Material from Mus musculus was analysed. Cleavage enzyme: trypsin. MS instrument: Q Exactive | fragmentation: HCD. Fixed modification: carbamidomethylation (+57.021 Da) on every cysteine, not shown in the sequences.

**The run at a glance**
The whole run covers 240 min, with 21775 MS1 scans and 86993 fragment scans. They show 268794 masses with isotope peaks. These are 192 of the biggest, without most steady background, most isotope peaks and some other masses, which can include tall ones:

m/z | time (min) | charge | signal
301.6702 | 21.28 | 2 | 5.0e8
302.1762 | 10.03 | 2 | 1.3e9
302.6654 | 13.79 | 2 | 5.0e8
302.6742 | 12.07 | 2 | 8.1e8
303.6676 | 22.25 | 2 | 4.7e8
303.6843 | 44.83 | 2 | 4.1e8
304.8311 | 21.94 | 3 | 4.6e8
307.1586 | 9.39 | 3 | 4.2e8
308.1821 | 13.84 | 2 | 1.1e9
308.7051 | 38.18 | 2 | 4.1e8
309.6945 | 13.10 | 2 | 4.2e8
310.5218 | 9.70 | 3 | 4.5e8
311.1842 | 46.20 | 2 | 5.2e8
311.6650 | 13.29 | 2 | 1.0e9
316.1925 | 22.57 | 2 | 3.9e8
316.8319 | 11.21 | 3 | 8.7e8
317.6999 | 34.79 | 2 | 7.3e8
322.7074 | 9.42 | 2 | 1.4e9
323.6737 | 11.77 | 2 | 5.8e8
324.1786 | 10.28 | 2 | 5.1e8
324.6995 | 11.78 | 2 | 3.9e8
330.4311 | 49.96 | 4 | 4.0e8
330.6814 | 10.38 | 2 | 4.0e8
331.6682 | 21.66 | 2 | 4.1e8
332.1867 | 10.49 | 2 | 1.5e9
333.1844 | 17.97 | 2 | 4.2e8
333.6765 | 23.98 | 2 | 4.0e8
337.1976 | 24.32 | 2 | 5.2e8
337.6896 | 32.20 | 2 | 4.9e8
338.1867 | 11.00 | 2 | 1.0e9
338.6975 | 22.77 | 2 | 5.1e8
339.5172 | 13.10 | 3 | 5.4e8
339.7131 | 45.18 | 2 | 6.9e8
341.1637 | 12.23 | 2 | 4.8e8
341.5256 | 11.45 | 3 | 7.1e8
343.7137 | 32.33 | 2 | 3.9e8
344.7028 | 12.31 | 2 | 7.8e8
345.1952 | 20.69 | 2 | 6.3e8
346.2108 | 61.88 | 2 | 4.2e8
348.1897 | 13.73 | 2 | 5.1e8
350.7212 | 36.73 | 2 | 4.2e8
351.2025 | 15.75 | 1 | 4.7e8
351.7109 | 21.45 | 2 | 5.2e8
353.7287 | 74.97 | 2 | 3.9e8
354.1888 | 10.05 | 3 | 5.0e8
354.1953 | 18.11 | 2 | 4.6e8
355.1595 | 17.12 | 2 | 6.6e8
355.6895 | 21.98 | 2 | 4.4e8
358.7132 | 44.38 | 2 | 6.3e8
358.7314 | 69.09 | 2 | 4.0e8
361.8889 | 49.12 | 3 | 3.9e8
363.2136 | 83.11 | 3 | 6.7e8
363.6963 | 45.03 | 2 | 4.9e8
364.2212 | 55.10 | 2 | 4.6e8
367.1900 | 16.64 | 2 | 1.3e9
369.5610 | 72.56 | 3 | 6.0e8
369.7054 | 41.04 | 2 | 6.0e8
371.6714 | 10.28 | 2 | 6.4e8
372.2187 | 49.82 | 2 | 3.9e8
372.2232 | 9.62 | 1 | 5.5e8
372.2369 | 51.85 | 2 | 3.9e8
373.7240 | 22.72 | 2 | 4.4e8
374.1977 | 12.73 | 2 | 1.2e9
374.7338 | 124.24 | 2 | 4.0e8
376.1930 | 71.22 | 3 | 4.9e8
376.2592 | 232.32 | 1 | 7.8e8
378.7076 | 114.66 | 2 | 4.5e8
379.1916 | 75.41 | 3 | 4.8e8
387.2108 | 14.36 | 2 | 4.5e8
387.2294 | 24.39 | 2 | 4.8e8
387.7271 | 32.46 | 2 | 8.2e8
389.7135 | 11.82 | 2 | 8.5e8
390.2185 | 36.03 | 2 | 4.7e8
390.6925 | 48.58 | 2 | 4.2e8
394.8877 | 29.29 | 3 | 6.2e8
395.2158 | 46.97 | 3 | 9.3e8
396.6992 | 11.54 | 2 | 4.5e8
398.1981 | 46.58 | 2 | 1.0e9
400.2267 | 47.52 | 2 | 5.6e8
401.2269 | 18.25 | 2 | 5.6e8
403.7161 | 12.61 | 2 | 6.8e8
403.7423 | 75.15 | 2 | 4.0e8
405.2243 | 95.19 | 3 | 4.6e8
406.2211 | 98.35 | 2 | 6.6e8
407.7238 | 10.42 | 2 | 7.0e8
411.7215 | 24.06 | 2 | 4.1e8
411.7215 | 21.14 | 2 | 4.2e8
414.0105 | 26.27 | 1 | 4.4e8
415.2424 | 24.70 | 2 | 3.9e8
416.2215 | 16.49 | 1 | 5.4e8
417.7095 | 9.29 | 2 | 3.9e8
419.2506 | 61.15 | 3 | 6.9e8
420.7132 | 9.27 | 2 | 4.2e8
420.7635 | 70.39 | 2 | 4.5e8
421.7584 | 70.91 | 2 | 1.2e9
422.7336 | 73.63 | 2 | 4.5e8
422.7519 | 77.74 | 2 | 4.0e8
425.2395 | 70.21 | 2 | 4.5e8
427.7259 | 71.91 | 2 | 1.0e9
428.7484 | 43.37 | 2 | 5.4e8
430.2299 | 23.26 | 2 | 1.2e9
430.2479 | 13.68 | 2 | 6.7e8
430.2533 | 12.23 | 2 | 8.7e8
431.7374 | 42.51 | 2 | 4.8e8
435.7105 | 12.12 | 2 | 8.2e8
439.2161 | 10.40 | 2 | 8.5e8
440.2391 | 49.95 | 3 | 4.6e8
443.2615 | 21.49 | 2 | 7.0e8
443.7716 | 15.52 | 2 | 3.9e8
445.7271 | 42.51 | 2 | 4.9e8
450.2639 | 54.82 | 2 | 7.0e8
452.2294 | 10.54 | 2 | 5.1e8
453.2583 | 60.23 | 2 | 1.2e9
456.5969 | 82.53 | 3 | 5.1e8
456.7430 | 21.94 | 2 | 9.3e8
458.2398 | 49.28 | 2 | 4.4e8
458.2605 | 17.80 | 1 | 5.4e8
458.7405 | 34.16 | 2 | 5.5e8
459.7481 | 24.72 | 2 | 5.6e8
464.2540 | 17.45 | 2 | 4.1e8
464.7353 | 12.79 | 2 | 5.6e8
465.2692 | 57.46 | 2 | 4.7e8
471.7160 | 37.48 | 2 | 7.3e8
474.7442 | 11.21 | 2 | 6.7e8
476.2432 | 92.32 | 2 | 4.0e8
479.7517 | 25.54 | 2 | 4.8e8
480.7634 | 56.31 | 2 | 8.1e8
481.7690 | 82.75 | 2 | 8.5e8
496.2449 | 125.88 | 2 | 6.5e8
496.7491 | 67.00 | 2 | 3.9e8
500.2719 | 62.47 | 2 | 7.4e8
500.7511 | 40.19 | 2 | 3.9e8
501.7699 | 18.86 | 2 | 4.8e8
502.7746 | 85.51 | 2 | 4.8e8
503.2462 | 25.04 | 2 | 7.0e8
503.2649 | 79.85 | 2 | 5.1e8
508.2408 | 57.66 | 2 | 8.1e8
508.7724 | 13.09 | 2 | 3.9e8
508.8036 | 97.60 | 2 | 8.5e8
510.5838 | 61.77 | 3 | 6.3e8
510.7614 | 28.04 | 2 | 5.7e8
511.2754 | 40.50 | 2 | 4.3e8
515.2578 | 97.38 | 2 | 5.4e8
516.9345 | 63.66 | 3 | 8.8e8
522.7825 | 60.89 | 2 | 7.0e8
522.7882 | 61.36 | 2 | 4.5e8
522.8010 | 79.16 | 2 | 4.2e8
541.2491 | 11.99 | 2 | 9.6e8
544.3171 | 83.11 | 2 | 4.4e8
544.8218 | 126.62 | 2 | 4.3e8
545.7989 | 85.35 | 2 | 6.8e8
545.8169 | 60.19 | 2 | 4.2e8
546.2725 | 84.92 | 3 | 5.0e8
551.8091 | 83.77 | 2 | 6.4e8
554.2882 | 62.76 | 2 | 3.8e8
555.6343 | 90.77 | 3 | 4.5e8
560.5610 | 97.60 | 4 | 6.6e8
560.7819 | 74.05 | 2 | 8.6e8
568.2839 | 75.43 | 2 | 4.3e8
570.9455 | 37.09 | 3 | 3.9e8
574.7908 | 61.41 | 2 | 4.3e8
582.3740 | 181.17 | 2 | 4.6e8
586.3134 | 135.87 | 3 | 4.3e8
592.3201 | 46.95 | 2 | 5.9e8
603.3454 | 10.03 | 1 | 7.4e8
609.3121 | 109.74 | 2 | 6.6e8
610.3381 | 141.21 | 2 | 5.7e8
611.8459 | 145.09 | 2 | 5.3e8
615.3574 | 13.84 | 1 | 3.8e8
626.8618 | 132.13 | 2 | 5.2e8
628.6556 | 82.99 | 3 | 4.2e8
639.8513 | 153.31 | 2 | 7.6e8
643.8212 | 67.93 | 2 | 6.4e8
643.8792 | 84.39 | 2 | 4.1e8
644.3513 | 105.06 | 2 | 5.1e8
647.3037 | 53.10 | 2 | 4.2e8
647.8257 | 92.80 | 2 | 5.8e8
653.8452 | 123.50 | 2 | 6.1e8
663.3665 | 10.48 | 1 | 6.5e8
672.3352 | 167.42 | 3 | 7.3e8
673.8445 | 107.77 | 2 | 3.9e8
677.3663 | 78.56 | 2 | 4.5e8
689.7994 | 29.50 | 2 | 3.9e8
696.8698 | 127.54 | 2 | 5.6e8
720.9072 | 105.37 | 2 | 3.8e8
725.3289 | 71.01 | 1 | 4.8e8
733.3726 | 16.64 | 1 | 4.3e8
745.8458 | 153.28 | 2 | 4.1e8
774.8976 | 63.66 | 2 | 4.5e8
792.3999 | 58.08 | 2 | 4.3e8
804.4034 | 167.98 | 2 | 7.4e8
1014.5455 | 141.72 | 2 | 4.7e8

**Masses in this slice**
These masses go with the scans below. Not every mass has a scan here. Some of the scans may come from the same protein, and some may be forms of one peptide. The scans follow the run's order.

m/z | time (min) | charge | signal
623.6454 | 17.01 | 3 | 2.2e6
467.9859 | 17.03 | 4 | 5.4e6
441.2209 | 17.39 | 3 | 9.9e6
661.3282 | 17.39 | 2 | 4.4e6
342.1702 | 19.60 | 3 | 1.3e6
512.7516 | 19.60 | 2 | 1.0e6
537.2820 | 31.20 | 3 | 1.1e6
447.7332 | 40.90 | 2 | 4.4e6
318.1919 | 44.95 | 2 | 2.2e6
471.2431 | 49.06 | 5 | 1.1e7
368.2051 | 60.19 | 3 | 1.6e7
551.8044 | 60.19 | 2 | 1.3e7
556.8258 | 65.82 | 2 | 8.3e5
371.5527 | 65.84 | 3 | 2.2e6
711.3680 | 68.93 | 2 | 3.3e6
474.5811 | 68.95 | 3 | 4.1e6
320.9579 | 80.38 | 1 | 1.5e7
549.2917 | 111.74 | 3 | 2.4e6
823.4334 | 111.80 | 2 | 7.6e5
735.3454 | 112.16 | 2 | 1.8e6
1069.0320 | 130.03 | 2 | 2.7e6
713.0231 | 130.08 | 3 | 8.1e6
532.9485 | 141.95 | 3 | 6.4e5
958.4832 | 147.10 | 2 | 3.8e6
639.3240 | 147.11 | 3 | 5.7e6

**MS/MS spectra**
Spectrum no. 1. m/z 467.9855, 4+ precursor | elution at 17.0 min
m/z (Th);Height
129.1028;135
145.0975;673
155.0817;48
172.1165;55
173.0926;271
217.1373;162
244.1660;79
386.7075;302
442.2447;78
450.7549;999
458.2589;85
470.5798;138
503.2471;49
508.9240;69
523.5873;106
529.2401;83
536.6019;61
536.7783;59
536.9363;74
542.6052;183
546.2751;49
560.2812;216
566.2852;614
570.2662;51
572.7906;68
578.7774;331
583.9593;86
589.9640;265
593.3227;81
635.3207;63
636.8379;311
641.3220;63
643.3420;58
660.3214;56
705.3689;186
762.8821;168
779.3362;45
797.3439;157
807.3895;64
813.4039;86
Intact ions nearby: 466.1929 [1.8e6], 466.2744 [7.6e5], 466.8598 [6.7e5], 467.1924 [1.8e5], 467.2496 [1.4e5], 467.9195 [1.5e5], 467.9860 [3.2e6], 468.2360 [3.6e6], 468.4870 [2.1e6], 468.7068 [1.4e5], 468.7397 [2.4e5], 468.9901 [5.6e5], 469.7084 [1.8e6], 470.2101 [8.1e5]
Proposed peptides:
1. TAATDHSLGDSRRQPEK (99%)
Labelled peaks: y1-H2O 129.1028, a2 145.0975, b2-H2O 155.0817, b2 173.0926, y7-NH3(2+) 442.2447, y7(2+) 450.7549, y12(3+) 470.5798, y13(3+) 508.9240, y9(2+) 536.7783, y14(3+) 542.6052, y15(3+) 566.2852, y16(3+) 589.9640, y10(2+) 593.3227, y11(2+) 636.8379, y12(2+) 705.3689, y13(2+) 762.8821, y14(2+) 813.4039

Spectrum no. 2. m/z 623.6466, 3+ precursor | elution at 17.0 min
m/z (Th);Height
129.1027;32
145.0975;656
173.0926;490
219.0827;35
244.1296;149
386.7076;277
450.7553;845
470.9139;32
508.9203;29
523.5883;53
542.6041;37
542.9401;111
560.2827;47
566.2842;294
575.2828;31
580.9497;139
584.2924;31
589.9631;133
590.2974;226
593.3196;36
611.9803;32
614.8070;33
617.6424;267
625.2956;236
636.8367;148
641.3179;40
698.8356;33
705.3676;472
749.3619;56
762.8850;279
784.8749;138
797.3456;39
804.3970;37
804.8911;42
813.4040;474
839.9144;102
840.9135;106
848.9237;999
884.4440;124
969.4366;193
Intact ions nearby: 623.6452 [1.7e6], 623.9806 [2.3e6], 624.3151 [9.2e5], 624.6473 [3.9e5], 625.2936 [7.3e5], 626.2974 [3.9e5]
Same neutral mass as scan 1, in a different charge state and at about the same time. Recurring here: scan 1's y10(2+), y11(2+), y12(2+), y13(2+), y14(2+), y14(3+), y15(3+) and y16(3+).
Proposed peptides:
1. TAATDHSLGDSRRQPEK (99%)
Labelled peaks: y1-H2O 129.1027, a2 145.0975, b2 173.0926, b3 244.1296, y7(2+) 450.7553, y14(3+) 542.6041, y15(3+) 566.2842, y16(3+) 589.9631, y16(3+) isotope 590.2974, y10(2+) 593.3196, precursor-H2O(3+) 617.6424, y11(2+) 636.8367, y12(2+) 705.3676, y13(2+) 762.8850, y14-H2O(2+) 804.3970, y14-NH3(2+) 804.8911, y14(2+) 813.4040, y15-H2O(2+) 839.9144, y15(2+) 848.9237, y16(2+) 884.4440, b10 969.4366

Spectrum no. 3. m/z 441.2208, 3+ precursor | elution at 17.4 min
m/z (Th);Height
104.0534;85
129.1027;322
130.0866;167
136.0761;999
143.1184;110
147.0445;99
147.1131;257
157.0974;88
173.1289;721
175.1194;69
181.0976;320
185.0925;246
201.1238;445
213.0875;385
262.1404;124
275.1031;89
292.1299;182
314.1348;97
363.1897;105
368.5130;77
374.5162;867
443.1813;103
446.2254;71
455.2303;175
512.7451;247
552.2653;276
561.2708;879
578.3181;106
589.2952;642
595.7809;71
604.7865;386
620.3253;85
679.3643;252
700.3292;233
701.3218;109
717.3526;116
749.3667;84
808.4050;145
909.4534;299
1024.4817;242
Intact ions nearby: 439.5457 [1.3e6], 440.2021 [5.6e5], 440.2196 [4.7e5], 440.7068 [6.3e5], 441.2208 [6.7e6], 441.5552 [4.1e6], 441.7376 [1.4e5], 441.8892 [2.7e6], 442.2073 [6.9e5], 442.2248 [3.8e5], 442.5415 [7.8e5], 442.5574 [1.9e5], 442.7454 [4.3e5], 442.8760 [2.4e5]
Proposed peptides:
1. ISPDTETSKTDK (99%)
Labelled peaks: y1-H2O 129.1027, y1-NH3 130.0866, y1 147.1131, SP-CO internal 157.0974, a2 173.1289, SP internal 185.0925, b2 201.1238, PD internal 213.0875, y2 262.1404, PDT internal 314.1348, y3 363.1897, y10(3+) 374.5162, PDTE internal 443.1813, y8-H2O(2+) 446.2254, y8(2+) 455.2303, y9(2+) 512.7451, y10-H2O(2+) 552.2653, y10(2+) 561.2708, y5 578.3181, y11-H2O(2+) 595.7809, y11(2+) 604.7865, y6 679.3643, y7 808.4050, y8 909.4534, y9 1024.4817

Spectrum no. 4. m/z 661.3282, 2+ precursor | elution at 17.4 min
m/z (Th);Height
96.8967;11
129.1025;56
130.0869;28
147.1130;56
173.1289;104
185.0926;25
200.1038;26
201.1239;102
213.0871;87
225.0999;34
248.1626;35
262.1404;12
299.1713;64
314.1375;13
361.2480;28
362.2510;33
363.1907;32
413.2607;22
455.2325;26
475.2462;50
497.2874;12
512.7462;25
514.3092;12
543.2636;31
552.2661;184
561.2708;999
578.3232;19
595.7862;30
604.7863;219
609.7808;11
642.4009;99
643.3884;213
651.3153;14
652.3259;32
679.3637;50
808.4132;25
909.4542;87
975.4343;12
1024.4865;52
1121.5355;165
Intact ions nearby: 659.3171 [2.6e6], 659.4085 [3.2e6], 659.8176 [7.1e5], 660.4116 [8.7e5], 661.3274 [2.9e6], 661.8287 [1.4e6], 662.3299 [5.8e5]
Same neutral mass as scan 3, in a different charge state and at about the same time. Recurring here: scan 3's y6, y7, y8, y8(2+), y9, y9(2+), y10(2+) and y11(2+).
Proposed peptides:
1. ISPDTETSKTDK (99%)
Labelled peaks: y1-H2O 129.1025, y1-NH3 130.0869, y1 147.1130, a2 173.1289, SP internal 185.0926, b2 201.1239, PD internal 213.0871, y2 262.1404, PDT internal 314.1375, y3 363.1907, y8(2+) 455.2325, y9(2+) 512.7462, y10-H2O(2+) 552.2661, y10(2+) 561.2708, y11-H2O(2+) 595.7862, y11(2+) 604.7863, precursor-H2O(2+) 652.3259, y6 679.3637, y7 808.4132, y8 909.4542, y9 1024.4865, y10 1121.5355

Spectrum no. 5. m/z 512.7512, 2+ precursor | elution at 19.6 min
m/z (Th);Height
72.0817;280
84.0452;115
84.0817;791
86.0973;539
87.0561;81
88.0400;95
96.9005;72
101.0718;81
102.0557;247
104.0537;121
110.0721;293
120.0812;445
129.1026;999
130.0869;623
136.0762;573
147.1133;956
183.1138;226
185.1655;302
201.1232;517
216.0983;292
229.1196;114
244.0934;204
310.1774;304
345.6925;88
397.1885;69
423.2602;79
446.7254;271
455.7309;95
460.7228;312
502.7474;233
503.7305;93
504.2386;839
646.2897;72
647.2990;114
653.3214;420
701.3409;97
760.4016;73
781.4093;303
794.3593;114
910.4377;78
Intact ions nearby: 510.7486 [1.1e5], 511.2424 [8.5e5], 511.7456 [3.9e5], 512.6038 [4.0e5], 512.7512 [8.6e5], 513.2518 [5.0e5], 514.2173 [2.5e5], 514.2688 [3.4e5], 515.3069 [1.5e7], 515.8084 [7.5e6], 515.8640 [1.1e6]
Proposed peptides:
1. NEKDDLYK (99%)
Labelled peaks: Imm-E-H2O 84.0452, Imm-K-NH3 84.0817, Imm-L/I 86.0973, a1 87.0561, Imm-D 88.0400, Imm-E 102.0557, y1-H2O 129.1026, y1-NH3 130.0869, Imm-Y 136.0762, y1 147.1133, DL-CO internal 201.1232, a2 216.0983, DL internal 229.1196, b2 244.0934, y2 310.1774, y3 423.2602, y7-H2O(2+) 446.7254, y7(2+) 455.7309, precursor-NH3(2+) 504.2386, y5 653.3214, y6 781.4093

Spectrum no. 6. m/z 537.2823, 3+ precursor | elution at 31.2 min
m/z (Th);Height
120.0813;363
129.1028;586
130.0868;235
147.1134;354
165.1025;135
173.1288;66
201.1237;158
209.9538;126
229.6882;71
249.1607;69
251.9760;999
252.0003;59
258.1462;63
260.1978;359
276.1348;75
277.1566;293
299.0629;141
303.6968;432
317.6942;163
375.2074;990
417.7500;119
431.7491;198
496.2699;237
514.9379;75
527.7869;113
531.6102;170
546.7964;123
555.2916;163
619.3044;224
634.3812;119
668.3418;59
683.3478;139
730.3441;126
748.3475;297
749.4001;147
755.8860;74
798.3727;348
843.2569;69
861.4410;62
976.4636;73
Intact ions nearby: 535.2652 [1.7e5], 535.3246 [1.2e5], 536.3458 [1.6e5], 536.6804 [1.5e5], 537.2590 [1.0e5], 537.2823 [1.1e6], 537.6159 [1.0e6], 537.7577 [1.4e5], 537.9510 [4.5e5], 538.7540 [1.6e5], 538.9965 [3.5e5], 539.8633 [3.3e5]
Proposed peptides:
1. VQRLHDIETENQK (99%)
Labelled peaks: y1-H2O 129.1028, y1-NH3 130.0868, y1 147.1134, b4(2+) 249.1607, y2-NH3 258.1462, b5(2+) 317.6942, b6(2+) 375.2074, b7(2+) 431.7491, b8(2+) 496.2699, precursor-NH3(3+) 531.6102, b9(2+) 546.7964, y5 619.3044, b5 634.3812, b11(2+) 668.3418, y11-NH3(2+) 683.3478, y6-H2O 730.3441, y6 748.3475, b6 749.4001, y12(2+) 755.8860, y7 861.4410, y8 976.4636

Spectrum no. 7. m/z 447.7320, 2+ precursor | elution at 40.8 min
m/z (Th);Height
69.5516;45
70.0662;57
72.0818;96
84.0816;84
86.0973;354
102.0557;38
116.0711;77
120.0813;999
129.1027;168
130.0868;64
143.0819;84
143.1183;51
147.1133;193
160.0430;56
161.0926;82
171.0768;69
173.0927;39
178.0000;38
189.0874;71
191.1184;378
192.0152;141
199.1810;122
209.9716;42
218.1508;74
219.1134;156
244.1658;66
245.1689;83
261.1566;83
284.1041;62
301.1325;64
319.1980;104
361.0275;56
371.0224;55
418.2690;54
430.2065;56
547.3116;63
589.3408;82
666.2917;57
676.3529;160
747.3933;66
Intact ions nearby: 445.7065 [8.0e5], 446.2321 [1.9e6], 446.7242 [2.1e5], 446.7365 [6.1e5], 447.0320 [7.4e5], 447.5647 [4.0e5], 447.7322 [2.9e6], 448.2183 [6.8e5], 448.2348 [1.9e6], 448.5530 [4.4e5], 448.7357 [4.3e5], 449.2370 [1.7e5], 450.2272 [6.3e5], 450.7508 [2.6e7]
Proposed peptides:
1. FAEEVTAK (99%)
Labelled peaks: Imm-V 72.0818, Imm-K-NH3 84.0816, Imm-E 102.0557, Imm-F 120.0813, y1-H2O 129.1027, y1-NH3 130.0868, y1 147.1133, TA internal 173.0927, a2 191.1184, y2 218.1508, b2 219.1134, y3 319.1980, y4 418.2690, y5 547.3116, y6 676.3529, y7 747.3933

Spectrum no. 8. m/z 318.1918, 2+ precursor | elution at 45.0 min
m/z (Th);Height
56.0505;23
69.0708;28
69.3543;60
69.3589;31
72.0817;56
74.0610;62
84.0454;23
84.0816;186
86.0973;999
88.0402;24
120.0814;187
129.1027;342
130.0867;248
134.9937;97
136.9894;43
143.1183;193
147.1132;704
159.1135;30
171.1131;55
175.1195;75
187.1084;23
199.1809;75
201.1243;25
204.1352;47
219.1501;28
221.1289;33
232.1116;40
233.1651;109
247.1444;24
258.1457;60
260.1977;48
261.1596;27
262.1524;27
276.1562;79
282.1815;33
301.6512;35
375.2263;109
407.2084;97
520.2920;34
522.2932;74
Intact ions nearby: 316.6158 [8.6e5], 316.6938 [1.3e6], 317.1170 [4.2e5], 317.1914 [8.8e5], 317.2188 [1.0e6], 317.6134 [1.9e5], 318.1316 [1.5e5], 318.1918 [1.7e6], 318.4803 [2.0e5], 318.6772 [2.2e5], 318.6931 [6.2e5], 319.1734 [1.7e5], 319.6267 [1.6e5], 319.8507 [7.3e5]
Proposed peptides: none found

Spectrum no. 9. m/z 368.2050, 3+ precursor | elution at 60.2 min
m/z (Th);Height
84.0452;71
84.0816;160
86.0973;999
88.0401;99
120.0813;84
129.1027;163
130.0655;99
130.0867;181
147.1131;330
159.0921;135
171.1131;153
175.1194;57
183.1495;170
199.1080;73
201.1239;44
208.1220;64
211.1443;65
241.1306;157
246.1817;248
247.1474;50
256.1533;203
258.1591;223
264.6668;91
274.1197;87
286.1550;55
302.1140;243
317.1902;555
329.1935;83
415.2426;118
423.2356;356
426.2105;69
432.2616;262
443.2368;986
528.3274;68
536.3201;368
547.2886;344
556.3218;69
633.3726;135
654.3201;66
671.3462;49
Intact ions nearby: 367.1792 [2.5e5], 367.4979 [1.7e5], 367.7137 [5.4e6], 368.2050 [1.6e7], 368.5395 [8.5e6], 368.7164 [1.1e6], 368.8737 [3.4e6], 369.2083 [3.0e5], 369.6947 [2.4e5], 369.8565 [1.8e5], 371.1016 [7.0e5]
Proposed peptides:
1. TRANIDWVK (99%)
Labelled peaks: Imm-K-NH3 84.0816, Imm-L/I 86.0973, Imm-D 88.0401, y1-H2O 129.1027, y1-NH3 130.0867, y1 147.1131, Imm-W 159.0921, y3-NH3(2+) 208.1220, b2-NH3 241.1306, y2 246.1817, b2 258.1591, DW-CO internal 274.1197, WV internal 286.1550, DW internal 302.1140, b3 329.1935, a4 415.2426, b4-NH3 426.2105, y3 432.2616, b4 443.2368, a5 528.3274, y4 547.2886, b5 556.3218, b6-NH3 654.3201, b6 671.3462

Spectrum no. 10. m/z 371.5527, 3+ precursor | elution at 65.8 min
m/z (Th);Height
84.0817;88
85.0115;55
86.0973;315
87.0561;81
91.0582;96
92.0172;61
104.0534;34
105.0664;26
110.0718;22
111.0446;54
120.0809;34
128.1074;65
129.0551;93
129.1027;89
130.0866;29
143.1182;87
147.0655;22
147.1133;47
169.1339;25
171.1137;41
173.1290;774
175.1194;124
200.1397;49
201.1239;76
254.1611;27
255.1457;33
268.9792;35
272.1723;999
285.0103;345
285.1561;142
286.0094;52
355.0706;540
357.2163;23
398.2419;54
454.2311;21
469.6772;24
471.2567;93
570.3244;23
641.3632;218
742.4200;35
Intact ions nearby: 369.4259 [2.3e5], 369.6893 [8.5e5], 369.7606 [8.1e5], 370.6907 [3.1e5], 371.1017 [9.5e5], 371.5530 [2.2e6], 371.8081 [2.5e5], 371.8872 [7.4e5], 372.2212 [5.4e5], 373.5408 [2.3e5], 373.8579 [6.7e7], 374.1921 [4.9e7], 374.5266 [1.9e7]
Proposed peptides:
1. SIAVNIKDPR (90%)
Labelled peaks: Imm-K-NH3 84.0817, Imm-L/I 86.0973, Imm-N 87.0561, AV-CO internal 143.1182, AV internal 171.1137, a2 173.1290, y1 175.1194, b2 201.1239, y2-H2O 254.1611, y2-NH3 255.1457, y2 272.1723, AVN internal 285.1561, IKD internal 357.2163, IAVN internal 398.2419, NIKD internal 471.2567, y6 742.4200

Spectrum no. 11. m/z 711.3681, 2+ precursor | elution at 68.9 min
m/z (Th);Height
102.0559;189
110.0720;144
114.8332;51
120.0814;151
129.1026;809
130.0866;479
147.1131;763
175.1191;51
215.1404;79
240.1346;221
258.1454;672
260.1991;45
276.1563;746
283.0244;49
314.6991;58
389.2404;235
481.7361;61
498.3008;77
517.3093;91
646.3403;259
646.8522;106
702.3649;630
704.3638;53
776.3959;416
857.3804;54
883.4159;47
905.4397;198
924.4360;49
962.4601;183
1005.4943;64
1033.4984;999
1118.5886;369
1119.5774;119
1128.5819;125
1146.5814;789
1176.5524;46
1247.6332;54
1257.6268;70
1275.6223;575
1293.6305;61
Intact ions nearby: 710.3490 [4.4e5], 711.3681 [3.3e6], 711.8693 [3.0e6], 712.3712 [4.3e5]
Proposed peptides:
1. EVLRYDEGAIEK (99%)
Labelled peaks: a1 102.0559, y1-H2O 129.1026, y1-NH3 130.0866, y1 147.1131, y2-H2O 258.1454, y2 276.1563, y3 389.2404, b8(2+) 481.7361, b4 498.3008, y6 646.3403, y11(2+) 646.8522, precursor-H2O(2+) 702.3649, b6 776.3959, b7 905.4397, y8 924.4360, b8 962.4601, b9 1033.4984, a10 1118.5886, b10-H2O 1128.5819, b10 1146.5814, a11 1247.6332, b11 1275.6223

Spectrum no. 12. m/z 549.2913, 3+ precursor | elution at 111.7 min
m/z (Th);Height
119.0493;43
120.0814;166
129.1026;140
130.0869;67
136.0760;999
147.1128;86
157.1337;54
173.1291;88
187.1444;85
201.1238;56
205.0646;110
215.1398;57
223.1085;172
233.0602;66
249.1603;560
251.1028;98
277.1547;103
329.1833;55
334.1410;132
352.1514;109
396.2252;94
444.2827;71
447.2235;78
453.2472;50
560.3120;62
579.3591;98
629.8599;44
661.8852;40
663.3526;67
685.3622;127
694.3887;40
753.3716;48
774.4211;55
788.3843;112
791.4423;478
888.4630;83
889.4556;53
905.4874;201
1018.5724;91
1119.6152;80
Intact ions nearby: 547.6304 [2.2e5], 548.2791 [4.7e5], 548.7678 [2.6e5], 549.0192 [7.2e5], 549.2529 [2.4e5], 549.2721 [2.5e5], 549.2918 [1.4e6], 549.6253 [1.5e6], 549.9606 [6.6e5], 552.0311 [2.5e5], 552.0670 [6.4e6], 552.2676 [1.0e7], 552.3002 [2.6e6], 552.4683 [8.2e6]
Proposed peptides:
1. YLSYTLNPDYIRK (99%)
Labelled peaks: y1-H2O 129.1026, y1-NH3 130.0869, Imm-Y 136.0760, y1 147.1128, LS-CO internal 173.1291, TL-CO internal 187.1444, LS internal 201.1238, TL internal 215.1398, SY-CO internal 223.1085, a2 249.1603, SY internal 251.1028, b2 277.1547, TLN internal 329.1833, SYT-H2O internal 334.1410, SYT internal 352.1514, y6(2+) 396.2252, y7(2+) 453.2472, y9(2+) 560.3120, y4 579.3591, y11(2+) 685.3622, y5 694.3887, y6-NH3 774.4211, y6 791.4423, y7-NH3 888.4630, y7 905.4874, y8 1018.5724, y9 1119.6152

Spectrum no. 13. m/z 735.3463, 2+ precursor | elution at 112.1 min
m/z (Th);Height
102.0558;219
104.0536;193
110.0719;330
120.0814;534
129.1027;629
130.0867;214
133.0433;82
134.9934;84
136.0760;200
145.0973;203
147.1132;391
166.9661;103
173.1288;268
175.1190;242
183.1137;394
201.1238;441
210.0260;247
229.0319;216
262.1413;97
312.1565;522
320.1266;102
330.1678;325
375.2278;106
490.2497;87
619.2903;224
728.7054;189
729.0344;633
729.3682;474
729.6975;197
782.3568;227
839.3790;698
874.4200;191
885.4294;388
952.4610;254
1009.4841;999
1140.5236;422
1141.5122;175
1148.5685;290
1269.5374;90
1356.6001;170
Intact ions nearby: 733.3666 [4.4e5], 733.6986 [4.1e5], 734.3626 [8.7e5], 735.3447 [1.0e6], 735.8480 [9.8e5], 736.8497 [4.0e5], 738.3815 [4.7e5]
Proposed peptides:
1. LSEMGLGYEDIDK (99%)
Labelled peaks: Imm-E 102.0558, Imm-M 104.0536, y1-H2O 129.1027, y1-NH3 130.0867, Imm-Y 136.0760, y1 147.1132, a2 173.1288, b2-H2O 183.1137, b2 201.1238, y2 262.1413, b3-H2O 312.1565, b3 330.1678, y3 375.2278, y4 490.2497, y5 619.2903, y6 782.3568, y7 839.3790, y8 952.4610, y9 1009.4841, y10 1140.5236, y12 1356.6001

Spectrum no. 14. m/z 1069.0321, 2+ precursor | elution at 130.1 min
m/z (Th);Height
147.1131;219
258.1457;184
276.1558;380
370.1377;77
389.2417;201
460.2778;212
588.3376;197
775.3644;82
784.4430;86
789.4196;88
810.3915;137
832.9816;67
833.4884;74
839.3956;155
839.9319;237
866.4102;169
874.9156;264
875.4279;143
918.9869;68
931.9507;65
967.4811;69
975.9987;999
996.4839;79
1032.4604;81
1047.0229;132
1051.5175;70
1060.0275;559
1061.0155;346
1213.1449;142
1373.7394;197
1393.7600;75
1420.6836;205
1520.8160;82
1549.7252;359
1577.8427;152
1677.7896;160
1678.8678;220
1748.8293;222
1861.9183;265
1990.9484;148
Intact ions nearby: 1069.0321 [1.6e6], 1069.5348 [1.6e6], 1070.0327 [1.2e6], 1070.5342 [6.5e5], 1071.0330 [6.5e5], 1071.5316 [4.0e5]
Proposed peptides:
1. ADNSATGFGTGTRALEQALEK (99%)
Labelled peaks: y1 147.1131, y2-H2O 258.1457, y2 276.1558, b4-H2O 370.1377, y3 389.2417, y4 460.2778, y5 588.3376, b16(2+) 775.3644, y15(2+) 789.4196, b17(2+) 839.3956, b18-NH3(2+) 866.4102, b18(2+) 874.9156, y18(2+) 918.9869, y19-NH3(2+) 967.4811, y19(2+) 975.9987, precursor-H2O(2+) 1060.0275, y13 1373.7394, b15 1420.6836, y14 1520.8160, b16 1549.7252, y15 1577.8427, b17 1677.7896, y16 1678.8678, b18 1748.8293, b19 1861.9183, b20 1990.9484

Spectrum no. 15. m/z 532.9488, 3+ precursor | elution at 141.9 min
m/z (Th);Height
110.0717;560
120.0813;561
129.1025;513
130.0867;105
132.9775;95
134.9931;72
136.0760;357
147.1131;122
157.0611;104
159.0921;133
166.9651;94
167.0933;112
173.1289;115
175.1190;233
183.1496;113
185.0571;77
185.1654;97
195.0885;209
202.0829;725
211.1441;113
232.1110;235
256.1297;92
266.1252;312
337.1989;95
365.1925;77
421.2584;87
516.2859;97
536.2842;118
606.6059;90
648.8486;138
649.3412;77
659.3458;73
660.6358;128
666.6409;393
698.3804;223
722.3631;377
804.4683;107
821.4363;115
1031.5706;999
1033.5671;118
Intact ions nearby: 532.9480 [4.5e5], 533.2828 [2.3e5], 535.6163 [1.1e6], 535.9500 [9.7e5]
Proposed peptides:
1. SNVAGHPLVWDFVR (99%)
Labelled peaks: Imm-H 110.0717, Imm-F 120.0813, Imm-W 159.0921, GH-CO internal 167.0933, y1 175.1190, PL-CO internal 183.1496, b2-NH3 185.0571, GH internal 195.0885, b2 202.0829, PL internal 211.1441, AGH internal 266.1252, VAGH internal 365.1925, y3 421.2584, y8(2+) 516.2859, y4 536.2842, y11(2+) 648.8486, y12(2+) 698.3804, y5 722.3631, y6 821.4363, y8 1031.5706

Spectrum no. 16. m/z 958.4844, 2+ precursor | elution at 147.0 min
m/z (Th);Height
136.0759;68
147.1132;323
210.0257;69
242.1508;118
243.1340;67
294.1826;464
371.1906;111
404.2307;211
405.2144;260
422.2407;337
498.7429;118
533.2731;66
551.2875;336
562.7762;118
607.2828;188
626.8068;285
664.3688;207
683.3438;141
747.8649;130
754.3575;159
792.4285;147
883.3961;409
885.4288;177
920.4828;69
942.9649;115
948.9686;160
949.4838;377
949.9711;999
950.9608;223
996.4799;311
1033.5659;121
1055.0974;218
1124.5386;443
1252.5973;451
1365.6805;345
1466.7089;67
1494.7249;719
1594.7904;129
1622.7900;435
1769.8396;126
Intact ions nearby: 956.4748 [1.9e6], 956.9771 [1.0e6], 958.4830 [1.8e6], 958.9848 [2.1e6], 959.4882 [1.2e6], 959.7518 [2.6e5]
Proposed peptides:
1. RFSSEFELQQLEQFK (99%)
Labelled peaks: y1 147.1132, LQ internal 242.1508, EL internal 243.1340, y2 294.1826, ELQ internal 371.1906, y3-H2O 404.2307, y3-NH3 405.2144, y3 422.2407, b8(2+) 498.7429, y4-H2O 533.2731, y4 551.2875, b9(2+) 562.7762, b5 607.2828, b10(2+) 626.8068, y5 664.3688, b11(2+) 683.3438, b12(2+) 747.8649, b6 754.3575, y6 792.4285, b7 883.3961, b14(2+) 885.4288, y7 920.4828, precursor-H2O(2+) 949.4838, precursor-NH3(2+) 949.9711, b8 996.4799, y8 1033.5659, b9 1124.5386, b10 1252.5973, b11 1365.6805, b12 1494.7249, y13-H2O 1594.7904, b13 1622.7900, b14 1769.8396

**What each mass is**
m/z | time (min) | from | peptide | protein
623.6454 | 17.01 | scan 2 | TAATDHSLGDSRRQPEK | Tgoln1 (or a close relative)
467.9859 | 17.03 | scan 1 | TAATDHSLGDSRRQPEK | Tgoln1 (or a close relative)
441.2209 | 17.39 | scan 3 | ISPDTETSKTDK | Tgoln1
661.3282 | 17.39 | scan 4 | ISPDTETSKTDK | Tgoln1
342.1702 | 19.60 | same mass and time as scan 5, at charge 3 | NEKDDLYK | Tgoln1 (or a close relative)
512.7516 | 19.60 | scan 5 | NEKDDLYK | Tgoln1 (or a close relative)
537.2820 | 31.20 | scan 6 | VQRLHDIETENQK | Cux1
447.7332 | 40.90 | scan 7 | FAEEVTAK | Sugct
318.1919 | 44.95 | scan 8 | unassigned | -
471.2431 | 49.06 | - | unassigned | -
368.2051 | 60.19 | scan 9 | TRANIDWVK | Anpep
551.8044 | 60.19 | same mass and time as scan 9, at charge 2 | TRANIDWVK | Anpep
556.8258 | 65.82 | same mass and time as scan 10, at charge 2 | SIAVNIKDPR | Sugct
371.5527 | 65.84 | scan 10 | SIAVNIKDPR | Sugct
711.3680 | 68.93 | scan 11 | EVLRYDEGAIEK | Sugct
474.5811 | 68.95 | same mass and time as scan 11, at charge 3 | EVLRYDEGAIEK | Sugct
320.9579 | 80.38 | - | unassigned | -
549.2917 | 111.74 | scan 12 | YLSYTLNPDYIRK | Anpep
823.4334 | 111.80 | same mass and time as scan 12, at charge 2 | YLSYTLNPDYIRK | Anpep
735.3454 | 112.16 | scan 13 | LSEMGLGYEDIDK | Sugct
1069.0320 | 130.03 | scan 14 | ADNSATGFGTGTRALEQALEK | Anpep
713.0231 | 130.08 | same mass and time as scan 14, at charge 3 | ADNSATGFGTGTRALEQALEK | Anpep
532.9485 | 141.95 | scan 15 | SNVAGHPLVWDFVR | Anpep
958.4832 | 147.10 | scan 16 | RFSSEFELQQLEQFK | Anpep
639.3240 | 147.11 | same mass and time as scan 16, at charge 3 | RFSSEFELQQLEQFK | Anpep

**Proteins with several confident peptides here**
- Scans 1, 2, 3, 4 and 5: 3 peptides of Trans-Golgi network integral membrane protein 1 (Tgoln1, Q62313). These scans cover residues 88-104, 181-192 and 281-288 of its 353 residues. 2 of the peptides could also come from a close relative.
- Scans 7, 10, 11 and 13: 4 peptides of Succinyl-CoA:glutarate CoA-transferase (Sugct, Q7TNE1). These scans cover residues 103-112, 136-148, 328-335 and 412-423 of its 436 residues.
- Scans 9, 12, 14, 15 and 16: 5 peptides of Aminopeptidase N (Anpep, P97449). These scans cover residues 843-855, 867-880 and 907-951 of its 966 residues.